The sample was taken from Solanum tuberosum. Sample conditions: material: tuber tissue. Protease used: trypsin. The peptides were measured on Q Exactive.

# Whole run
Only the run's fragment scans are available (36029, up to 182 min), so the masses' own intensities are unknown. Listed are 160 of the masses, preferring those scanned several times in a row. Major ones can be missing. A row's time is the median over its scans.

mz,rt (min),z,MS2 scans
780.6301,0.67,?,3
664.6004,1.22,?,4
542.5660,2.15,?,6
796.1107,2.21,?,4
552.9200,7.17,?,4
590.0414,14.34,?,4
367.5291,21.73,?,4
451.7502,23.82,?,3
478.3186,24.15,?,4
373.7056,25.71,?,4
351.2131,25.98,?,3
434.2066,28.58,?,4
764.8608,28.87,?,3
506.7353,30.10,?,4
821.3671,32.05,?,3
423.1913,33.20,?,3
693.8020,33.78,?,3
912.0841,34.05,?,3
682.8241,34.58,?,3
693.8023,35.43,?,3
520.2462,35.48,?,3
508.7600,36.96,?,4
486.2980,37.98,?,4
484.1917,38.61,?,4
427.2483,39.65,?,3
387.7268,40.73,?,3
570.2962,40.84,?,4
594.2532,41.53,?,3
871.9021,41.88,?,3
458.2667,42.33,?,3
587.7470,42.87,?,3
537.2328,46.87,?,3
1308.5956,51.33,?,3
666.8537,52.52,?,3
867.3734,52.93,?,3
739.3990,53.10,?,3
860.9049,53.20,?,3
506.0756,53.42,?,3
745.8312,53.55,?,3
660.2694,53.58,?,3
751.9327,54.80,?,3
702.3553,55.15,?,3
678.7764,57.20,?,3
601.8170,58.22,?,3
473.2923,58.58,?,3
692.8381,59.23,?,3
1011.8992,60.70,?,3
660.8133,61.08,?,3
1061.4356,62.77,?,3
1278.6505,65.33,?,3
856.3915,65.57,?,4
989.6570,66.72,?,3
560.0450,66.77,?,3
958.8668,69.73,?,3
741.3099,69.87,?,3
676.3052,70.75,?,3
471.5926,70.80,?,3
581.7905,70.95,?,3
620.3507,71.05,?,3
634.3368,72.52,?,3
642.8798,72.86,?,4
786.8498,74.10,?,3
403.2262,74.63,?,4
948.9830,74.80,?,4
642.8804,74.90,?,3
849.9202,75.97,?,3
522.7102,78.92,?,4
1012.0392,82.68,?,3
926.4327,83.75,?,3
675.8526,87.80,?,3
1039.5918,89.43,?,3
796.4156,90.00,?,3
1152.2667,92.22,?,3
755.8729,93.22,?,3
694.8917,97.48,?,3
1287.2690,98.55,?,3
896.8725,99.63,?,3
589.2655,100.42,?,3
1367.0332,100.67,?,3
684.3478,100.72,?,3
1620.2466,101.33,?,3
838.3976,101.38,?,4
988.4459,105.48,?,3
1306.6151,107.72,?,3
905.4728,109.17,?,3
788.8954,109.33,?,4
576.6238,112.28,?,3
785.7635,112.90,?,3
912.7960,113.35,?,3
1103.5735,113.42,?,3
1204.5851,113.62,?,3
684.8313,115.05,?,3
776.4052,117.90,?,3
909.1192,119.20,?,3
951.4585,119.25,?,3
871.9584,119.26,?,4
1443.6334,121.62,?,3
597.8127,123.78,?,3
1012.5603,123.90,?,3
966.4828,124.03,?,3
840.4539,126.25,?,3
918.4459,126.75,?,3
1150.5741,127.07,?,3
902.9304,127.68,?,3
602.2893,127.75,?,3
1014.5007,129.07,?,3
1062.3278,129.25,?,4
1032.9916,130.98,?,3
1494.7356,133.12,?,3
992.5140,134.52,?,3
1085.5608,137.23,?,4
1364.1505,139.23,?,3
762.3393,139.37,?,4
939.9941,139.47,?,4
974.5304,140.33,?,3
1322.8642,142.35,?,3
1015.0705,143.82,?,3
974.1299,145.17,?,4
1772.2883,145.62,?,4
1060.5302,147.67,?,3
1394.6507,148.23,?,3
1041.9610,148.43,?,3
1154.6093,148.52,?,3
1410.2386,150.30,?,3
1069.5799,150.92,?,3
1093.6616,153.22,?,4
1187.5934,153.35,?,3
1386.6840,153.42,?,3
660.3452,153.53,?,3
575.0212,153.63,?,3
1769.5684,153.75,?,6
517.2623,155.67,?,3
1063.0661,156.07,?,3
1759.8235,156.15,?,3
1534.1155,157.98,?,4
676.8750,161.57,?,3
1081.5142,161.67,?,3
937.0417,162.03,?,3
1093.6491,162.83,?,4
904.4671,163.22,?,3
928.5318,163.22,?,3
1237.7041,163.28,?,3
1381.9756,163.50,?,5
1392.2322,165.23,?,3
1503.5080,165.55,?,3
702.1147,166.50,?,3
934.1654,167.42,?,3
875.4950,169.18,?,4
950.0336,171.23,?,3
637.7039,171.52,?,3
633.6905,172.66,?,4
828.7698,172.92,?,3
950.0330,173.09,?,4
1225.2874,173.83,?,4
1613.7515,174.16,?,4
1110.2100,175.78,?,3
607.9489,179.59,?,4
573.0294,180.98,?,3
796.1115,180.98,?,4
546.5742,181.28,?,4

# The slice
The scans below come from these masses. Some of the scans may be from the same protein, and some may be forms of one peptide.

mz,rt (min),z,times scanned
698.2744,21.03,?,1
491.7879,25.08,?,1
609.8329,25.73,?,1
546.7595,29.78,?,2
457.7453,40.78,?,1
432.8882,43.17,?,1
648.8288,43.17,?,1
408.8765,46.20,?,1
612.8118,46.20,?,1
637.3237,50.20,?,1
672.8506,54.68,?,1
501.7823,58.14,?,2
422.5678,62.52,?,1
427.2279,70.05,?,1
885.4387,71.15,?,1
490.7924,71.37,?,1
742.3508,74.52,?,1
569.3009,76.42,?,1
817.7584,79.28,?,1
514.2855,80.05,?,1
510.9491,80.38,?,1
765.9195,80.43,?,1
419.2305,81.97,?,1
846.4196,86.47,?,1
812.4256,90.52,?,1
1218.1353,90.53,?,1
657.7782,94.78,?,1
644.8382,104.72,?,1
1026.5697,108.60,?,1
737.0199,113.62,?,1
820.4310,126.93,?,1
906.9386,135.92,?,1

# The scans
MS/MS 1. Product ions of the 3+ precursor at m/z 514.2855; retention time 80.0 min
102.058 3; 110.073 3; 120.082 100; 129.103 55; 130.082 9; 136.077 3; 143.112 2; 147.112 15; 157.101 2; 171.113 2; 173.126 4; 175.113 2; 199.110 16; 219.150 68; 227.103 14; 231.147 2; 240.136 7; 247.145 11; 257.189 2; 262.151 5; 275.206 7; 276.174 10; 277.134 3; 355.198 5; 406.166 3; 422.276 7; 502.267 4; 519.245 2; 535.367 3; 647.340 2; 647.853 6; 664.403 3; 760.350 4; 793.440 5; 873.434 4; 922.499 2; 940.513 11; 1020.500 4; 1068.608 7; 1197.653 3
Hits:
* FVPEKFEEIFKK	near certain, 99%
Fragment annotation: 120.08: imm F; 129.10: y1-H2O; 147.11: y1; 199.11: int. PE-CO; 219.15: a2; 227.10: int. PE; 247.15: b2; 275.21: y2; 355.20: int. PEK; 422.28: y3; 502.27: int. PEKF; 519.25: int. FEEI; 535.37: y4; 647.85: y10 2+; 664.40: y5; 760.35: int. PEKFEE; 793.44: y6; 922.50: y7-H2O; 940.51: y7; 1068.61: y8; 1197.65: y9

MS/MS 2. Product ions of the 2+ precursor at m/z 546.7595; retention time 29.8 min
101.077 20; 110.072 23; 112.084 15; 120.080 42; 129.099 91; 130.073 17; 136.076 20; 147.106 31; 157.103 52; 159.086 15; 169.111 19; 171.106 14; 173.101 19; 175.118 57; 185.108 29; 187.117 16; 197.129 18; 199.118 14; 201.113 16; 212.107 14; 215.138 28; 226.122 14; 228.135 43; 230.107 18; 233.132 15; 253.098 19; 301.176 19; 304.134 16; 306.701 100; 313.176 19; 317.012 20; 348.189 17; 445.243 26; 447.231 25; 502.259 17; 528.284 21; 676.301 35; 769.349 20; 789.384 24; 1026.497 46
Hits:
* GVM(ox)INDGQSR	very likely, 90%
Fragment annotation: 175.12: y1; 304.13: b3; 447.23: y4; 676.30: y6; 789.38: y7

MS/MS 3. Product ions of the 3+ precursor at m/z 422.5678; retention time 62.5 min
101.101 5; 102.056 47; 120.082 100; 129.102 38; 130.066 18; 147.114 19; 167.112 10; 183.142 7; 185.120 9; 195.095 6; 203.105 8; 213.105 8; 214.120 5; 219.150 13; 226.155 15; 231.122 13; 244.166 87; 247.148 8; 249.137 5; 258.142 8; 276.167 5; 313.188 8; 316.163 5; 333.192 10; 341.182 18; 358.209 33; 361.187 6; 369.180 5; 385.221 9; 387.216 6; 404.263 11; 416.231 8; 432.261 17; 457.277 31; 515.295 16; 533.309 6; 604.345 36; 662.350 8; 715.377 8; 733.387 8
Hits:
* KFGVTEFVNPK	near certain, 99%
Fragment annotation: 102.06: imm E; 120.08: imm F; 129.10: y1-H2O; 147.11: y1; 214.12: int. VN; 226.16: y2-H2O; 244.17: y2; 276.17: b2; 316.16: b3-NH3; 333.19: b3; 341.18: y3-NH3; 358.21: y3; 361.19: int. FVN; 404.26: a4; 432.26: b4; 457.28: y4; 515.30: b5-H2O; 533.31: b5; 604.35: y5; 662.35: b6; 715.38: y6-H2O; 733.39: y6

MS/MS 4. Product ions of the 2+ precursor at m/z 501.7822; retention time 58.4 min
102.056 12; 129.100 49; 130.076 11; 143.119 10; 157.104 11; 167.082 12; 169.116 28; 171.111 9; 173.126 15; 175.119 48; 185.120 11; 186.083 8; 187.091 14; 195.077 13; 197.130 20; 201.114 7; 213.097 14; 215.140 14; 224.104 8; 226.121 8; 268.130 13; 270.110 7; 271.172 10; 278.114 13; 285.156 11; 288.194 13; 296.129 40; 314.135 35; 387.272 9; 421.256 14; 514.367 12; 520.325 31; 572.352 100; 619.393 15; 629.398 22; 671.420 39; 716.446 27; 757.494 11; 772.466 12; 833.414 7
Hits:
* (ac)-STTVGQVIR	near certain, 99%
Fragment annotation: 102.06: a1; 175.12: y1; 285.16: int. VGQ; 314.14: b3-H2O; 387.27: y3; 572.35: y5; 671.42: y6; 772.47: y7

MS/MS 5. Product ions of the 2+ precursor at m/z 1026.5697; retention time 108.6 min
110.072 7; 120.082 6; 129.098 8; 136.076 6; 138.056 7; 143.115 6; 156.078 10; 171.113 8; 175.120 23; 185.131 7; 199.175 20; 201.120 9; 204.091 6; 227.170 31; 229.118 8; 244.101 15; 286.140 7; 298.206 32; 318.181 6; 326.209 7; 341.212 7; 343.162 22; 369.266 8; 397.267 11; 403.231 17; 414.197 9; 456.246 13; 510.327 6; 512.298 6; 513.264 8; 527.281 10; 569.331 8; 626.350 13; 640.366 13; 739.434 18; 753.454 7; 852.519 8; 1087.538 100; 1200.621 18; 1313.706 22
Hits:
* LIAVDQVLLPGSVQTDIDR	very likely, 90%
Fragment annotation: 171.11: int. AV; 175.12: y1; 229.12: int. DI; 286.14: int. AVD; 343.16: int. VDQ; 403.23: y3; 414.20: int. AVDQ; 456.25: int. DQVL; 640.37: b6; 739.43: b7; 852.52: b8; 1087.54: y10; 1200.62: y11; 1313.71: y12

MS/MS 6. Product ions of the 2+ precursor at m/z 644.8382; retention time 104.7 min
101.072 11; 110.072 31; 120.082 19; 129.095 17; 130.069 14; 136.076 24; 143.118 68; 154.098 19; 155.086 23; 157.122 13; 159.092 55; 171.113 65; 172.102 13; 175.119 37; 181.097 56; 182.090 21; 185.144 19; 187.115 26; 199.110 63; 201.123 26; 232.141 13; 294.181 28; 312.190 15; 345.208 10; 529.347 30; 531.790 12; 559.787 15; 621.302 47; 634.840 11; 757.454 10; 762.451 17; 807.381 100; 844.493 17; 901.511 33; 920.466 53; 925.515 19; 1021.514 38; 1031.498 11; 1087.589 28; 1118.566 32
Hits:
* AVPTIWSEVMR	near certain, 99%
Fragment annotation: 143.12: a2; 159.09: imm W; 171.11: b2; 175.12: y1; 294.18: int. PTI-H2O; 312.19: int. PTI; 559.79: y9 2+; 621.30: y5; 807.38: y6; 920.47: y7; 1021.51: y8; 1118.57: y9
Looks chimeric with: QAWGSLDALIGR, 2+, precursor 643.85. Ions: 232.14: y2; 529.35: y5; 757.45: y7; 844.49: y8; 901.51: y9; 1087.59: y10

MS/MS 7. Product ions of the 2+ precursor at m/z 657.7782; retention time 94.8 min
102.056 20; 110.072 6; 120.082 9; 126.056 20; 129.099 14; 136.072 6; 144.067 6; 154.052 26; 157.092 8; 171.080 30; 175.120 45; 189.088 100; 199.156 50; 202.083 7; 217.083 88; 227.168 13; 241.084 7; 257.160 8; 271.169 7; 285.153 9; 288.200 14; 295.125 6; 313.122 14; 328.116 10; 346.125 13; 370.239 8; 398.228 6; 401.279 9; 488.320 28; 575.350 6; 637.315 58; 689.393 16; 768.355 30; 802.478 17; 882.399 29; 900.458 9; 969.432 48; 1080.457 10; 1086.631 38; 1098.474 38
Hits:
* SEESNMC(mmts)SLLR	near certain, 99%
Fragment annotation: 102.06: imm E; 175.12: y1; 189.09: a2; 202.08: int. SN; 217.08: b2; 288.20: y2; 328.12: b3-H2O; 346.13: b3; 488.32: y4; 637.32: y5; 768.36: y6; 882.40: y7; 969.43: y8; 1080.46: y9-H2O; 1098.47: y9

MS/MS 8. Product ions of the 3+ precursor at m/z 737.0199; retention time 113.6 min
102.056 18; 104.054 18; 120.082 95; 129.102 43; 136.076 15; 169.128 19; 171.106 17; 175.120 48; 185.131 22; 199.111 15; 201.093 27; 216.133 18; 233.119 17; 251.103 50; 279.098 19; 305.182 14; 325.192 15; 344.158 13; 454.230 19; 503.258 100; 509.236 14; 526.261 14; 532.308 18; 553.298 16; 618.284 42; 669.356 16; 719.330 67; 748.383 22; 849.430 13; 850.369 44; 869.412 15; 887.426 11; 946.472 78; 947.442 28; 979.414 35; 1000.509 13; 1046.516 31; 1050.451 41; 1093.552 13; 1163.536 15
Hits:
* DYSKPVQEVIAEMTDGGVDR	near certain, 99%
Fragment annotation: 102.06: imm E; 104.05: imm M; 136.08: imm Y; 175.12: y1; 216.13: int. SK; 251.10: a2; 279.10: b2; 454.23: int. PVQE; 503.26: y5; 553.30: int. PVQEV; 618.28: y6; 719.33: y7; 850.37: y8; 947.44: b8; 979.41: y9; 1046.52: b9; 1050.45: y10; 1163.54: y11
Looks chimeric with: SGPVNAPYTLLFPTSEGGLTGK, 3+, precursor 736.05. Ions: 305.18: y3; 526.26: b6; 532.31: y6; 748.38: y8; 849.43: y9; 887.43: b9; 1000.51: b10; 1093.55: y11

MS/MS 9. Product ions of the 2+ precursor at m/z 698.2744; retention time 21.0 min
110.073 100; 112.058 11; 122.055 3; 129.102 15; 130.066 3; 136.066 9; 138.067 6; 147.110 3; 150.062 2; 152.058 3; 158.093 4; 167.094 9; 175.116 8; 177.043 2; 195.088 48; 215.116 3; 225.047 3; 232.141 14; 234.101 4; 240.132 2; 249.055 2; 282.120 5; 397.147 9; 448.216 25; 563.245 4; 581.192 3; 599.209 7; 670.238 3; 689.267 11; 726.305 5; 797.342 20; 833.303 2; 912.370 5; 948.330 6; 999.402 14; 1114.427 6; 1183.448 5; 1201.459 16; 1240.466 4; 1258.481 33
Hits:
* HGSDSDAYDSEGR	near certain, 99%
Fragment annotation: 110.07: imm H; 158.09: y1-NH3; 167.09: a2; 175.12: y1; 195.09: b2; 215.12: y2-NH3; 232.14: y2; 282.12: b3; 397.15: b4; 448.22: y4; 563.25: y5; 581.19: b6-H2O; 599.21: b6; 670.24: b7; 689.27: prec-H2O 2+; 726.31: y6; 797.34: y7; 833.30: b8; 912.37: y8; 948.33: b9; 999.40: y9; 1114.43: y10; 1183.45: y11-H2O; 1201.46: y11; 1240.47: y12-H2O; 1258.48: y12

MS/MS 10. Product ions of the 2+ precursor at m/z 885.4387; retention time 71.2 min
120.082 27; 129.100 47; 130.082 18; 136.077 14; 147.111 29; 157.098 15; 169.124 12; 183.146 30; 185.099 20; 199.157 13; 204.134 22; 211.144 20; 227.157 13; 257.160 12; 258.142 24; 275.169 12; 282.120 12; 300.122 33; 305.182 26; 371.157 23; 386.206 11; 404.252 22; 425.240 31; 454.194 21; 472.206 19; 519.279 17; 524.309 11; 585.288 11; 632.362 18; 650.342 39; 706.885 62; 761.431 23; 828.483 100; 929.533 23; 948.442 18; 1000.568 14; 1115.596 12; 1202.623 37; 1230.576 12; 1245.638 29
Hits:
* EAVRDVYDGTLFEQK	toss-up, 60%
* something unlisted	toss-up, 40%
Fragment annotation: 120.08: imm F; 136.08: imm Y; 147.11: y1; 257.16: y2-H2O; 258.14: y2-NH3; 275.17: y2; 386.21: y3-H2O; 948.44: b8

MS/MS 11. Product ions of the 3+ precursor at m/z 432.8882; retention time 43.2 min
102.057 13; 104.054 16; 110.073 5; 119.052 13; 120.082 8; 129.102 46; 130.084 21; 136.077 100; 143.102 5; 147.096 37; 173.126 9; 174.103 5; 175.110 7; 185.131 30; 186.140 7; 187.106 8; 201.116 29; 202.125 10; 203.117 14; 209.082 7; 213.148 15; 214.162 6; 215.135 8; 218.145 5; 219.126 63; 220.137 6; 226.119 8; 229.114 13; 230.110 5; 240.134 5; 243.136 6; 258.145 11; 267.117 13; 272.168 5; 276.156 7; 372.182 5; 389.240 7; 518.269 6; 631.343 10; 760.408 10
Hits:
* YMNKELELEK	very likely, 90%
Fragment annotation: 104.05: imm M; 129.10: y1-H2O; 130.08: y1-NH3; 136.08: imm Y; 258.15: y2-H2O; 267.12: a2; 276.16: y2; 389.24: y3; 760.41: y6

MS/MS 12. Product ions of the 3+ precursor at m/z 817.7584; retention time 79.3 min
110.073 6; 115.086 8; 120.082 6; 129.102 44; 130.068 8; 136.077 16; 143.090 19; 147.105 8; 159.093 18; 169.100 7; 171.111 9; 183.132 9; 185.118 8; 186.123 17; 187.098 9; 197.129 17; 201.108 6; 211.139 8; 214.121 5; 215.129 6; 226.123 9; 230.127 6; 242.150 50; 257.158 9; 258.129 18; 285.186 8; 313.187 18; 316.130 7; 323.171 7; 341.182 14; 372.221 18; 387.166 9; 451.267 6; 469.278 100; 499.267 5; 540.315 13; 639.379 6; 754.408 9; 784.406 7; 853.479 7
Hits:
* AAVAWEAGKPLVM(ox)EEVDVAPPQK	very likely, 90%
Fragment annotation: 115.09: a2; 129.10: y1-H2O; 159.09: imm W; 186.12: int. GK; 242.15: b3; 257.16: y2-H2O; 313.19: b4; 316.13: int. WE; 323.17: int. PPQ; 372.22: y3; 387.17: int. AWE; 451.27: y4-H2O; 469.28: y4; 499.27: b5; 540.32: y5; 639.38: y6; 754.41: y7; 784.41: y14 2+; 853.48: y8

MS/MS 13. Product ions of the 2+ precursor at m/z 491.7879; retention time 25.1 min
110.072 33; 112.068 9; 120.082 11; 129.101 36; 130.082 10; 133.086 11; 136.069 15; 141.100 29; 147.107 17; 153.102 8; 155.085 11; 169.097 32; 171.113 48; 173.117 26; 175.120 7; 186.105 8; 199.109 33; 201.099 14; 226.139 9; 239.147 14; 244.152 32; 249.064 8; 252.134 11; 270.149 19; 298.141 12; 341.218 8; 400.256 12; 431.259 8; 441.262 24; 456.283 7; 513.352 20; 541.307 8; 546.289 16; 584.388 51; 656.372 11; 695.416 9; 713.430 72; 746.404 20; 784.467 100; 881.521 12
Hits:
* TPAEALRPK	near certain, 99%
Fragment annotation: 129.10: y1-H2O; 141.10: int. PA-CO; 169.10: int. PA; 171.11: a2; 199.11: b2; 252.13: b3-H2O; 298.14: int. PAE; 441.26: y8 2+; 513.35: y4; 584.39: y5; 695.42: y6-H2O; 713.43: y6; 784.47: y7; 881.52: y8

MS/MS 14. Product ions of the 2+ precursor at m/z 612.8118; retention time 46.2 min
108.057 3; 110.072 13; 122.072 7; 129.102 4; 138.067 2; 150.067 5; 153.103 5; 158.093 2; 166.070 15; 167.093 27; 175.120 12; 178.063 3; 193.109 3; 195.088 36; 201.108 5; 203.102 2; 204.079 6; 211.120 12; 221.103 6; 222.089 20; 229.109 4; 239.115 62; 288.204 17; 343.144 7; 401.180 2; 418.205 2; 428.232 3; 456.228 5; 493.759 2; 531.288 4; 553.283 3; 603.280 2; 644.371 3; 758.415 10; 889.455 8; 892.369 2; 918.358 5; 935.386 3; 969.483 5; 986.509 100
Hits:
* THPMNLLNER	near certain, 99%
Fragment annotation: 110.07: imm H; 158.09: y1-NH3; 175.12: y1; 211.12: a2; 221.10: b2-H2O; 239.12: b2; 343.14: int. PMN; 401.18: y3-NH3; 418.21: y3; 456.23: int. PMNL; 493.76: y8 2+; 531.29: y4; 553.28: y9-H2O 2+; 644.37: y5; 758.42: y6; 889.46: y7; 969.48: y8-NH3; 986.51: y8

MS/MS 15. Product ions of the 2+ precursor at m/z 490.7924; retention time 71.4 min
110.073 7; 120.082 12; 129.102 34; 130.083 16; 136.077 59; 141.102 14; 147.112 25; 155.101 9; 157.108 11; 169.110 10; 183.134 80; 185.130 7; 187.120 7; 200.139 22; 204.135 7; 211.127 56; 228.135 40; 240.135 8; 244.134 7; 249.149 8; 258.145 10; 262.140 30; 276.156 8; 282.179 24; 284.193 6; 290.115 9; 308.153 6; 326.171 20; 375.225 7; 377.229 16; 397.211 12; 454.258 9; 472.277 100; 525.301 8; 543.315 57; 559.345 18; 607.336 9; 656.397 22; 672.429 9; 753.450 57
Hits:
* INPLAPLDK	near certain, 99%
Fragment annotation: 129.10: y1-H2O; 147.11: y1; 185.13: int. LA; 200.14: a2; 228.14: b2; 262.14: y2; 282.18: int. PLA; 326.17: int. PLD; 375.23: y3; 377.23: y7 2+; 397.21: int. APLD; 472.28: y4; 525.30: y5-H2O; 543.32: y5; 656.40: y6; 753.45: y7

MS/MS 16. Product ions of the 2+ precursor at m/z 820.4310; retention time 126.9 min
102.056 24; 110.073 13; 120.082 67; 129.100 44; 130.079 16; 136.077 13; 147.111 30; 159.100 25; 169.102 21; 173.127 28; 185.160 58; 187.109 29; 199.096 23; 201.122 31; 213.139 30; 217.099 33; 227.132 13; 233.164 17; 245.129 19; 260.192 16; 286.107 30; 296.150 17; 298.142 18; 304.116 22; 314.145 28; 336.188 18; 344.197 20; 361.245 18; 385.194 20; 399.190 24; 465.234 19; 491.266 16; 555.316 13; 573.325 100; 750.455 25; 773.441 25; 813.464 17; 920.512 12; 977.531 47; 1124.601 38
Hits:
* VSESLFGFSLPDTLK	near certain, 99%
Fragment annotation: 102.06: imm E; 120.08: imm F; 147.11: y1; 187.11: b2; 298.14: b3-H2O; 304.12: int. SES; 361.25: y3; 555.32: y5-H2O; 573.33: y5; 773.44: y7; 920.51: y8; 977.53: y9; 1124.60: y10

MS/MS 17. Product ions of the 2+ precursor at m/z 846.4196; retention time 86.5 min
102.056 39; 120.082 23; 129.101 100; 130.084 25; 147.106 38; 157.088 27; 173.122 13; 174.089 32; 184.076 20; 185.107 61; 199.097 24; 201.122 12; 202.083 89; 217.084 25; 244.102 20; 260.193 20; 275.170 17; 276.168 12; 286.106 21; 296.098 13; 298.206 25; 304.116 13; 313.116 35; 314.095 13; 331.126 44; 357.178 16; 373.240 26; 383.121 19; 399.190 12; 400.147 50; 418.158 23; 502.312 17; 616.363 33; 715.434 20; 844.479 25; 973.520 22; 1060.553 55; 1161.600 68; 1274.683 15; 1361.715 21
Hits:
* NSESLTSEEVNELLK	near certain, 99%
Fragment annotation: 102.06: imm E; 129.10: y1-H2O; 174.09: a2; 201.12: int. SL; 202.08: b2; 217.08: int. SE; 260.19: y2; 286.11: int. SES-H2O; 304.12: int. SES; 313.12: b3-H2O; 314.10: b3-NH3; 331.13: b3; 357.18: int. NEL; 400.15: b4-H2O; 418.16: b4; 616.36: y5; 715.43: y6; 844.48: y7; 973.52: y8; 1060.55: y9; 1161.60: y10; 1274.68: y11; 1361.72: y12

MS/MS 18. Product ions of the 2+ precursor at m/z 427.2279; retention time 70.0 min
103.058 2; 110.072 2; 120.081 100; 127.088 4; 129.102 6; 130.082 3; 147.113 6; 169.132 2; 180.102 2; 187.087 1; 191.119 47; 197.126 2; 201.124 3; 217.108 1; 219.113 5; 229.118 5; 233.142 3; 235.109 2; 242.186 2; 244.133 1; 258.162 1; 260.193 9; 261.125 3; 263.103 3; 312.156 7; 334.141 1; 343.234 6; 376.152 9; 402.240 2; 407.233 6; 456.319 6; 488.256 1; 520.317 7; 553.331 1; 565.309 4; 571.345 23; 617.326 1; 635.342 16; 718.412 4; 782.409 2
Hits:
* AFDLM(ox)LK	toss-up, 60%
* AFDIM(ox)LK	long shot, 35%
Fragment annotation for the first candidate: 120.08: imm F; 129.10: y1-H2O; 147.11: y1; 191.12: a2; 201.12: int. DL-CO; 219.11: b2; 229.12: int. DL; 235.11: int. FD-CO; 242.19: y2-H2O; 260.19: y2; 261.13: int. LM(ox); 263.10: int. FD; 334.14: b3; 343.23: y3-CH4SO; 376.15: int. DLM(ox); 407.23: y3; 456.32: y4-CH4SO; 520.32: y4; 571.35: y5-CH4SO; 617.33: y5-H2O; 635.34: y5; 718.41: y6-CH4SO; 782.41: y6

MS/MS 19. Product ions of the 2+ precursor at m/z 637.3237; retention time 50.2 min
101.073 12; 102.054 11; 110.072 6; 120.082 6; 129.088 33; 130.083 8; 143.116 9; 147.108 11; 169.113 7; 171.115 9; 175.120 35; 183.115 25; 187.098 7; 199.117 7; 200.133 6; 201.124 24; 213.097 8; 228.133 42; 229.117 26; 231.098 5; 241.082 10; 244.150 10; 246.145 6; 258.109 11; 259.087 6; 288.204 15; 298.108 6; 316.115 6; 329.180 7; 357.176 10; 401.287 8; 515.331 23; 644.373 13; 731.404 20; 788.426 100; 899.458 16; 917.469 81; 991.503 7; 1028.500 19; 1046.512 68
Hits:
* GAVEEGSENLLR	near certain, 99%
Fragment annotation: 102.05: imm E; 171.12: int. AV; 175.12: y1; 201.12: int. VE-CO; 228.13: b3; 229.12: int. VE; 288.20: y2; 316.12: int. EEG; 329.18: a4; 357.18: b4; 401.29: y3; 515.33: y4; 644.37: y5; 731.40: y6; 788.43: y7; 899.46: y8-H2O; 917.47: y8; 1028.50: y9-H2O; 1046.51: y9

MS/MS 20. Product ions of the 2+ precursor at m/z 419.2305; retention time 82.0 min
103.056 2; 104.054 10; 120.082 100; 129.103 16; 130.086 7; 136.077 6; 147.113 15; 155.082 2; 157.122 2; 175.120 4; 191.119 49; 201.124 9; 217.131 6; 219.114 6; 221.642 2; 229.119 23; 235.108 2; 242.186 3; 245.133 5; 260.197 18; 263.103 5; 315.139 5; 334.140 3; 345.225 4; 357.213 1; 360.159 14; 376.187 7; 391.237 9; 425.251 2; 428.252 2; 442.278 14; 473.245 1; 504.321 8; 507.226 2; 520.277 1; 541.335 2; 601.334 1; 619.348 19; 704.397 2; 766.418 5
Hits:
* AFDLMLK	toss-up, 60%
* AFDIMLK	long shot, 35%
Fragment annotation for the first candidate: 104.05: imm M; 120.08: imm F; 129.10: y1-H2O; 130.09: y1-NH3; 147.11: y1; 191.12: a2; 201.12: int. DL-CO; 219.11: b2; 229.12: int. DL; 235.11: int. FD-CO; 242.19: y2-H2O; 245.13: int. LM; 260.20: y2; 263.10: int. FD; 334.14: b3; 360.16: int. DLM; 376.19: int. FDL; 391.24: y3; 473.25: int. DLML; 504.32: y4; 507.23: int. FDLM; 601.33: y5-H2O; 619.35: y5; 766.42: y6

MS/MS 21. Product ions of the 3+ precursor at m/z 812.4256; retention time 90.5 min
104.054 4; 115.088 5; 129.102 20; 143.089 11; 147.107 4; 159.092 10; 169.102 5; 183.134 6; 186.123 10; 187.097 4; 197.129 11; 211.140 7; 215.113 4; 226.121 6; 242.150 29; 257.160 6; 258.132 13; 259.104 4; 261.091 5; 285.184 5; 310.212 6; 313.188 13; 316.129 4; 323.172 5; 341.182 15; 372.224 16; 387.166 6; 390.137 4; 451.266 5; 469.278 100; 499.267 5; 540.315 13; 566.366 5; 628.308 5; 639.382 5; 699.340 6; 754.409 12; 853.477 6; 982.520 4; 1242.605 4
Relative to scan 12, the neutral mass is about 16.00 Da lighter. Shared peaks include scan 12's b4, b5, y3, y4, y5, y6, y7 and y8.
Hits:
* AAVAWEAGKPLVMEEVDVAPPQK	near certain, 99%
Fragment annotation: 104.05: imm M; 115.09: a2; 129.10: y1-H2O; 159.09: imm W; 186.12: int. GK; 226.12: int. PQ; 242.15: b3; 257.16: y2-H2O; 261.09: int. ME; 310.21: int. PLV; 313.19: b4; 316.13: int. WE; 323.17: int. PPQ; 372.22: y3; 387.17: int. AWE; 451.27: y4-H2O; 469.28: y4; 499.27: b5; 540.32: y5; 628.31: b6; 639.38: y6; 699.34: b7; 754.41: y7; 853.48: y8; 982.52: y9; 1242.61: y11

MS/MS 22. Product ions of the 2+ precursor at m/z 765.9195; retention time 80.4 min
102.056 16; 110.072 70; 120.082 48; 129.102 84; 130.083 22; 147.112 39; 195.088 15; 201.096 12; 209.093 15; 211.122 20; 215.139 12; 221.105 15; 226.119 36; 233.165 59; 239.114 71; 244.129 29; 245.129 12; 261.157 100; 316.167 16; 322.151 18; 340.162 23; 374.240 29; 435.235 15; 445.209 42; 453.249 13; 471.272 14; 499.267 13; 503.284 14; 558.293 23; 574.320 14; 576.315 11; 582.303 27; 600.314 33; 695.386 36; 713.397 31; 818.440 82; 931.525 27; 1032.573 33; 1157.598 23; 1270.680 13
Hits:
* FITHTLPFAEINK	near certain, 99%
Fragment annotation: 102.06: imm E; 110.07: imm H; 120.08: imm F; 129.10: y1-H2O; 147.11: y1; 215.14: int. IT; 221.11: int. TH-H2O; 233.17: a2; 239.11: int. TH; 244.13: y2-NH3; 245.13: int. PF; 261.16: b2; 316.17: int. PFA; 322.15: int. THT-H2O; 340.16: int. THT; 374.24: y3; 445.21: int. PFAE; 453.25: int. ITHT; 471.27: a4; 499.27: b4; 503.28: y4; 558.29: int. PFAEI; 574.32: y5; 576.32: y10-H2O 2+; 582.30: b5-H2O; 600.31: b5; 695.39: b6-H2O; 713.40: b6; 818.44: y7; 931.53: y8; 1032.57: y9; 1157.60: b10; 1270.68: b11

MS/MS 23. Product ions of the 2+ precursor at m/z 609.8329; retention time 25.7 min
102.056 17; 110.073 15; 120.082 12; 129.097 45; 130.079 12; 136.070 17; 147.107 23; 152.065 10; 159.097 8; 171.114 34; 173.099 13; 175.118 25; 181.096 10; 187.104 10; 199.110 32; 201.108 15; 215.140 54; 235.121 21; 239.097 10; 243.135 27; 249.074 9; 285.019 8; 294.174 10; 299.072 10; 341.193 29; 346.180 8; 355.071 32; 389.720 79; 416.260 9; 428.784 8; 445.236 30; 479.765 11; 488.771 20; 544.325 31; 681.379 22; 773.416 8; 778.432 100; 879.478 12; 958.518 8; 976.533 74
Hits:
* LEPTPHQQLR	near certain, 99%
Fragment annotation: 102.06: imm E; 110.07: imm H; 171.11: int. PT-CO; 175.12: y1; 181.10: int. PT-H2O; 199.11: int. PT; 215.14: a2; 235.12: int. PH; 243.14: b2; 341.19: y5 2+; 389.72: y6 2+; 416.26: y3; 479.77: y8-H2O 2+; 488.77: y8 2+; 544.33: y4; 681.38: y5; 778.43: y6; 879.48: y7; 958.52: y8-H2O; 976.53: y8

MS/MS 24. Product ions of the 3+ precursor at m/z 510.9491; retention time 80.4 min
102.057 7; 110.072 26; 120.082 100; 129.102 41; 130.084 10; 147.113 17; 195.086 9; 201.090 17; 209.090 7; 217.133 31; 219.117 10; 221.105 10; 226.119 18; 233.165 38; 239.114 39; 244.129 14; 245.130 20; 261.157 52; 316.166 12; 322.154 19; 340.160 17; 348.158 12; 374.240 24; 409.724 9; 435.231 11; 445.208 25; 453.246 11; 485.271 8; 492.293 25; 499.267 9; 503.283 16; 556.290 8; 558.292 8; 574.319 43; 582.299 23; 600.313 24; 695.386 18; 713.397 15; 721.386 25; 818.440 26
Same neutral mass as scan 22, at another charge and at about the same time. Recurring here: that scan's b4, b5, b6, y1, y3, y4, y5 and y7.
Hits:
* FITHTLPFAEINK	near certain, 99%
Fragment annotation: 110.07: imm H; 120.08: imm F; 129.10: y1-H2O; 130.08: y1-NH3; 147.11: y1; 217.13: int. PF-CO; 221.11: int. TH-H2O; 233.17: a2; 239.11: int. TH; 244.13: y2-NH3; 245.13: int. PF; 261.16: b2; 316.17: int. PFA; 340.16: int. THT; 348.16: int. FAE; 374.24: y3; 409.72: y7 2+; 445.21: int. PFAE; 453.25: int. ITHT; 485.27: y4-H2O; 499.27: b4; 503.28: y4; 558.29: int. PFAEI; 574.32: y5; 582.30: b5-H2O; 600.31: b5; 695.39: b6-H2O; 713.40: b6; 721.39: y6; 818.44: y7

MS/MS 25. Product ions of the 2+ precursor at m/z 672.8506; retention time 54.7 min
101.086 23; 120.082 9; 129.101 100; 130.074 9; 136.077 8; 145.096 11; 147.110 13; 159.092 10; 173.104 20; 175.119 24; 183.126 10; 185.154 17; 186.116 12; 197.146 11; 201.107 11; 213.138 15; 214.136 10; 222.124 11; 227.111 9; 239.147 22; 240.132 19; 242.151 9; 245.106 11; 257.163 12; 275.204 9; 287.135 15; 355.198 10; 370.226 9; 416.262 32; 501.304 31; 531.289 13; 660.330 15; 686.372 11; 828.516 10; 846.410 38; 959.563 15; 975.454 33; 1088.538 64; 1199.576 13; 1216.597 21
Hits:
* KQLEWEDLQR	near certain, 99%
Fragment annotation: 159.09: imm W; 175.12: y1; 239.15: b2-H2O; 240.13: b2-NH3; 242.15: int. QL; 257.16: b2; 416.26: y3; 531.29: y4; 660.33: y5; 846.41: y6; 975.45: y7; 1088.54: y8; 1199.58: y9-NH3; 1216.60: y9

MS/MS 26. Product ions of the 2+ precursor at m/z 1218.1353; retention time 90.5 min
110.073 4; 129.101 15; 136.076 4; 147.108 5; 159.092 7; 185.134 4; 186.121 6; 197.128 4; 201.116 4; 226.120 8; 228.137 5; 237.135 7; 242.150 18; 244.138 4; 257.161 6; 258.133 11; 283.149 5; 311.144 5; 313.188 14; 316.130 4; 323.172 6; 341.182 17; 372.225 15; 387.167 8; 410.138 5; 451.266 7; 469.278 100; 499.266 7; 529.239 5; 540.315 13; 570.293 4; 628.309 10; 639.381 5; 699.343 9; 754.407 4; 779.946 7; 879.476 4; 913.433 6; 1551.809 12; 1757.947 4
Same neutral mass as scan 21, in a different charge state and at about the same time. Recurring here: scan 21's b5, b6, b7, y3, y4, y5, y6 and y7.
Hits:
* AAVAWEAGKPLVMEEVDVAPPQK	near certain, 99%
Fragment annotation: 129.10: y1-H2O; 159.09: imm W; 226.12: int. PQ; 242.15: b3; 257.16: y2-H2O; 313.19: b4; 316.13: int. WE; 323.17: int. PPQ; 372.23: y3; 387.17: int. AWE; 451.27: y4-H2O; 469.28: y4; 499.27: b5; 540.32: y5; 570.29: int. PLVME; 628.31: b6; 639.38: y6; 699.34: b7; 754.41: y7; 1551.81: y14

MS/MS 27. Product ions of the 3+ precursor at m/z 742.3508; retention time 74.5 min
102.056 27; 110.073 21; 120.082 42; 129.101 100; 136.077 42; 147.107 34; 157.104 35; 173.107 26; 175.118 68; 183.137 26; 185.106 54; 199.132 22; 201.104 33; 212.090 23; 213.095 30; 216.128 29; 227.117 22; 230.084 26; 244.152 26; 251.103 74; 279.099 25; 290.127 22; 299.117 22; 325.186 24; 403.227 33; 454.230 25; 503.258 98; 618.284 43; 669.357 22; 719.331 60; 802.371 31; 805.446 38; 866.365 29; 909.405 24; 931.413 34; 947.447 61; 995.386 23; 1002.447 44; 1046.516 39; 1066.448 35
Relative to scan 8, this peptide measures about 15.99 Da heavier. Recurring here: that scan's b2, b8, b9, y1, y5, y6 and y7. Shifted by that mass: scan 8's y8 to 866.37, y10 to 1066.45.
Hits:
* DYSKPVQEVIAEM(ox)TDGGVDR	very likely, 90%
Fragment annotation: 102.06: imm E; 136.08: imm Y; 175.12: y1; 251.10: a2; 279.10: b2; 325.19: int. PVQ; 454.23: int. PVQE; 503.26: y5; 618.28: y6; 719.33: y7; 802.37: y8-CH4SO; 866.37: y8; 931.41: y9-CH4SO; 947.45: b8; 1002.45: y10-CH4SO; 1046.52: b9; 1066.45: y10

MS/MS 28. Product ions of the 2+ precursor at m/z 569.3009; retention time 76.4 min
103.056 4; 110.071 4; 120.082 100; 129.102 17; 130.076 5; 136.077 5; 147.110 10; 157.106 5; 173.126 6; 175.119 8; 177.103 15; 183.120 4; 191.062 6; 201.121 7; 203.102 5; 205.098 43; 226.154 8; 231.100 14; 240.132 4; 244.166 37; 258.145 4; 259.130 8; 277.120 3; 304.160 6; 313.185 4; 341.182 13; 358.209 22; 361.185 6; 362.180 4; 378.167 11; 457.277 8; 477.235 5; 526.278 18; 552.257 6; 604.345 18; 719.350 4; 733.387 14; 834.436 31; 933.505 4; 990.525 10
Against scan 3, the neutral mass is about 128.09 Da lighter. Recurring here: that scan's y1, y2, y3, y4, y5 and y6. Moved by the same mass: that scan's b3 to 205.10 (b2 here).
Hits:
* FGVTEFVNPK	near certain, 99%
Fragment annotation: 120.08: imm F; 129.10: y1-H2O; 147.11: y1; 177.10: a2; 201.12: int. VT; 205.10: b2; 226.15: y2-H2O; 240.13: int. GVT-H2O; 244.17: y2; 258.15: int. GVT; 277.12: int. EF; 341.18: y3-NH3; 358.21: y3; 361.19: int. FVN; 378.17: int. TEF; 457.28: y4; 477.24: int. VTEF; 604.35: y5; 733.39: y6; 834.44: y7; 933.51: y8; 990.53: y9

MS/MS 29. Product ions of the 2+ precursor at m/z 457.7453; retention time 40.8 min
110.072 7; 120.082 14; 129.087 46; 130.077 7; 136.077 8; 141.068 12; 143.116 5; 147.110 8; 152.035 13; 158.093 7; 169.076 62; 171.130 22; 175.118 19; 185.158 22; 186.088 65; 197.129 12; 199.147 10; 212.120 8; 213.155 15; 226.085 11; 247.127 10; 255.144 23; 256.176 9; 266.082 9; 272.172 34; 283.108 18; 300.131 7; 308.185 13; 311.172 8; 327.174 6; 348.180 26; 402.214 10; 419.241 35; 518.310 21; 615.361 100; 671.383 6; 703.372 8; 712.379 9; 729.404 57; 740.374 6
Hits:
* GQNPVFPR	near certain, 99%
Fragment annotation: 120.08: imm F; 158.09: a2; 175.12: y1; 186.09: b2; 197.13: int. PV; 255.14: y2-NH3; 272.17: y2; 283.11: b3-NH3; 300.13: b3; 308.19: y5 2+; 311.17: int. NPV; 402.21: y3-NH3; 419.24: y3; 518.31: y4; 615.36: y5; 712.38: y6-NH3; 729.40: y6; 740.37: b7

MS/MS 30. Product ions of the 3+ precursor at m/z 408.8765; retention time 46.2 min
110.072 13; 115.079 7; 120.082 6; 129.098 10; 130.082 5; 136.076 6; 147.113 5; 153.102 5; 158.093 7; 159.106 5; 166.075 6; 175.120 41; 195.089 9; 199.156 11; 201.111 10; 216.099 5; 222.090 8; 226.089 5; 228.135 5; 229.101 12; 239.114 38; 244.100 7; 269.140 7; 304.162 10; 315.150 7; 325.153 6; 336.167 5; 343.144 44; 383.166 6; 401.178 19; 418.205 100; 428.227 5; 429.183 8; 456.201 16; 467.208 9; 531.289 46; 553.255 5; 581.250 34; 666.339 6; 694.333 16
Same neutral mass as scan 14, in a different charge state and at about the same time. Shared peaks include scan 14's b2, y1, y3 and y4.
Hits:
* THPMNLLNER	near certain, 99%
Fragment annotation: 110.07: imm H; 158.09: y1-NH3; 175.12: y1; 228.14: int. NL; 229.10: int. PM; 239.11: b2; 304.16: y2; 336.17: b3; 343.14: int. PMN; 401.18: y3-NH3; 418.21: y3; 467.21: b4; 531.29: y4; 553.26: a5; 581.25: b5; 666.34: a6; 694.33: b6

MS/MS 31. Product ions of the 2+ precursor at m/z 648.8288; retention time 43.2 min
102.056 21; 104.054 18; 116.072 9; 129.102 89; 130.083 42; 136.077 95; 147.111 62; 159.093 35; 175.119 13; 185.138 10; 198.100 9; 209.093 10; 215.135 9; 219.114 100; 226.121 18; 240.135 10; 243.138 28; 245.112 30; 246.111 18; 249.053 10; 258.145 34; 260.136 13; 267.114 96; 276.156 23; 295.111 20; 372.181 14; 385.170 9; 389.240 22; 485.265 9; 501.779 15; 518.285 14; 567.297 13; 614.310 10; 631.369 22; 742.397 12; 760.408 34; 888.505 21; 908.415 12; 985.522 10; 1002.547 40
The same neutral mass as scan 11, at another charge and at about the same time. Shared peaks include that scan's y2, y3 and y6.
Hits:
* YMNKELELEK	near certain, 99%
Fragment annotation: 102.06: imm E; 104.05: imm M; 129.10: y1-H2O; 136.08: imm Y; 147.11: y1; 258.15: y2-H2O; 267.11: a2; 276.16: y2; 295.11: b2; 389.24: y3; 485.27: int. ELEL; 501.78: y8 2+; 518.29: y4; 567.30: y9 2+; 631.37: y5; 742.40: y6-H2O; 760.41: y6; 888.51: y7; 908.42: b7; 985.52: y8-NH3; 1002.55: y8

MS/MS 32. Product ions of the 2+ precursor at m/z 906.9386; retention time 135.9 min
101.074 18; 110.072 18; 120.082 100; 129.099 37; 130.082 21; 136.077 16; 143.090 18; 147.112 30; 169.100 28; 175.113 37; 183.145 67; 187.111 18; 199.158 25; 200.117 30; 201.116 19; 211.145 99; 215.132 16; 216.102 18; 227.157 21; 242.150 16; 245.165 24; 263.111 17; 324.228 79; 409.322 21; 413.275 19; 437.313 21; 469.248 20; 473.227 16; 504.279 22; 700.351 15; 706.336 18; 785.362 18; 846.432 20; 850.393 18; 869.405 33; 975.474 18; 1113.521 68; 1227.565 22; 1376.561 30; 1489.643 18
Hits:
* LPILC(mmts)NPFYSDLTDR	near certain, 99%
Fragment annotation: 120.08: imm F; 136.08: imm Y; 211.15: b2; 324.23: b3; 437.31: b4; 473.23: int. PILC(mmts); 504.28: y4; 700.35: b6; 706.34: y6; 850.39: y14 2+; 869.41: y7; 1113.52: y9; 1227.57: y10; 1376.56: y11; 1489.64: y12

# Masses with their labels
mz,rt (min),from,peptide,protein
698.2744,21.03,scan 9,HGSDSDAYDSEGR,Calcium ion binding protein (A0ABQ7WTH7)
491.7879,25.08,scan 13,TPAEALRPK,Negatively light-regulated protein (A0ABQ7US02)
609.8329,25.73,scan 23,LEPTPHQQLR,Negatively light-regulated protein (A0ABQ7US02)
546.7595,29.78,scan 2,GVM(ox)INDGQSR,ADH1 (or a close relative)
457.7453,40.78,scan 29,GQNPVFPR,ADH1 (or a close relative)
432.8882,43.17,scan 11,YMNKELELEK,ADH1 (or a close relative)
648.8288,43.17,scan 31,YMNKELELEK,ADH1 (or a close relative)
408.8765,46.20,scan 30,THPMNLLNER,ADH1
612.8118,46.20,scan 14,THPMNLLNER,ADH1
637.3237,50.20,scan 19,GAVEEGSENLLR,Sucrose-phosphate synthase (M1CI66)
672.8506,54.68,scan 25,KQLEWEDLQR,Sucrose-phosphate synthase (M1CI66)
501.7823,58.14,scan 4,(ac)-STTVGQVIR,ADH1 (or a close relative)
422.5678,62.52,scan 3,KFGVTEFVNPK,ADH1 (or a close relative)
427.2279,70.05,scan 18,AFDLM(ox)LK (I or L uncertain),ADH1 (or a close relative)
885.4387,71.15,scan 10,EAVRDVYDGTLFEQK (uncertain),"Calcium ion binding protein (A0ABQ7WTH7), if the peptide is right"
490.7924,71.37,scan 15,INPLAPLDK,ADH1 (or a close relative)
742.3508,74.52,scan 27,DYSKPVQEVIAEM(ox)TDGGVDR,ADH1 (or a close relative)
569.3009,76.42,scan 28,FGVTEFVNPK,ADH1 (or a close relative)
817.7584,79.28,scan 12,AAVAWEAGKPLVM(ox)EEVDVAPPQK,ADH1 (or a close relative)
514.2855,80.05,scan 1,FVPEKFEEIFKK,Calcium ion binding protein (A0ABQ7WTH7)
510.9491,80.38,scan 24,FITHTLPFAEINK,ADH1 (or a close relative)
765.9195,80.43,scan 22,FITHTLPFAEINK,ADH1 (or a close relative)
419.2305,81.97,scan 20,AFDLMLK (I or L uncertain),ADH1 (or a close relative)
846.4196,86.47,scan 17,NSESLTSEEVNELLK,Calcium ion binding protein (A0ABQ7WTH7)
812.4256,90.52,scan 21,AAVAWEAGKPLVMEEVDVAPPQK,ADH1 (or a close relative)
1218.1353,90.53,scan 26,AAVAWEAGKPLVMEEVDVAPPQK,ADH1 (or a close relative)
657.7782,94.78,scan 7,SEESNMC(mmts)SLLR,ADH1 (or a close relative)
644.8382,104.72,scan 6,AVPTIWSEVMR,Sucrose-phosphate synthase (M1CI66)
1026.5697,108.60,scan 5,LIAVDQVLLPGSVQTDIDR,Uncharacterized protein (A0ABQ7UVH9)
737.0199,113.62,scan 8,DYSKPVQEVIAEMTDGGVDR,ADH1 (or a close relative)
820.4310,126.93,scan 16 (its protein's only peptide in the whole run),VSESLFGFSLPDTLK,Calcium ion binding protein (A0ABQ7WQ51) (rests on one peptide)
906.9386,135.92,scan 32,LPILC(mmts)NPFYSDLTDR,Uncharacterized protein (A0ABQ7UVH9)

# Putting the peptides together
- Scans 1, 9 and 17: 3 peptides of Calcium ion binding protein (KY290_003644, A0ABQ7WTH7). These scans cover residues 87-111 and 116-130 of its 218 residues. Scan 10 may belong here too.
- Scans 2, 3, 4, 7, 8, 11, 12, 14, 15, 18, 20, 21, 22, 24, 26, 27, 28, 29, 30 and 31: 13 peptides of Alcohol dehydrogenase 1 (ADH1, P14673). These scans cover residues 2-10, 13-35, 59-66, 108-118, 124-133, 164-172, 238-268, 307-316 and 339-368 of its 380 residues. 12 of the peptides could also come from a close relative.
- Scans 5 and 32: 2 peptides of Uncharacterized protein (KY290_026093, A0ABQ7UVH9). These scans cover residues 211-229 and 395-409 of its 541 residues.
- Scans 6, 19 and 25: 3 peptides of Sucrose-phosphate synthase (LOC102581151, M1CI66). These scans cover residues 98-107, 468-478 and 1014-1025 of its 1064 residues.
- Scans 13 and 23: 2 peptides of Negatively light-regulated protein (KY290_024163, A0ABQ7US02). These scans cover residues 92-110 of its 148 residues.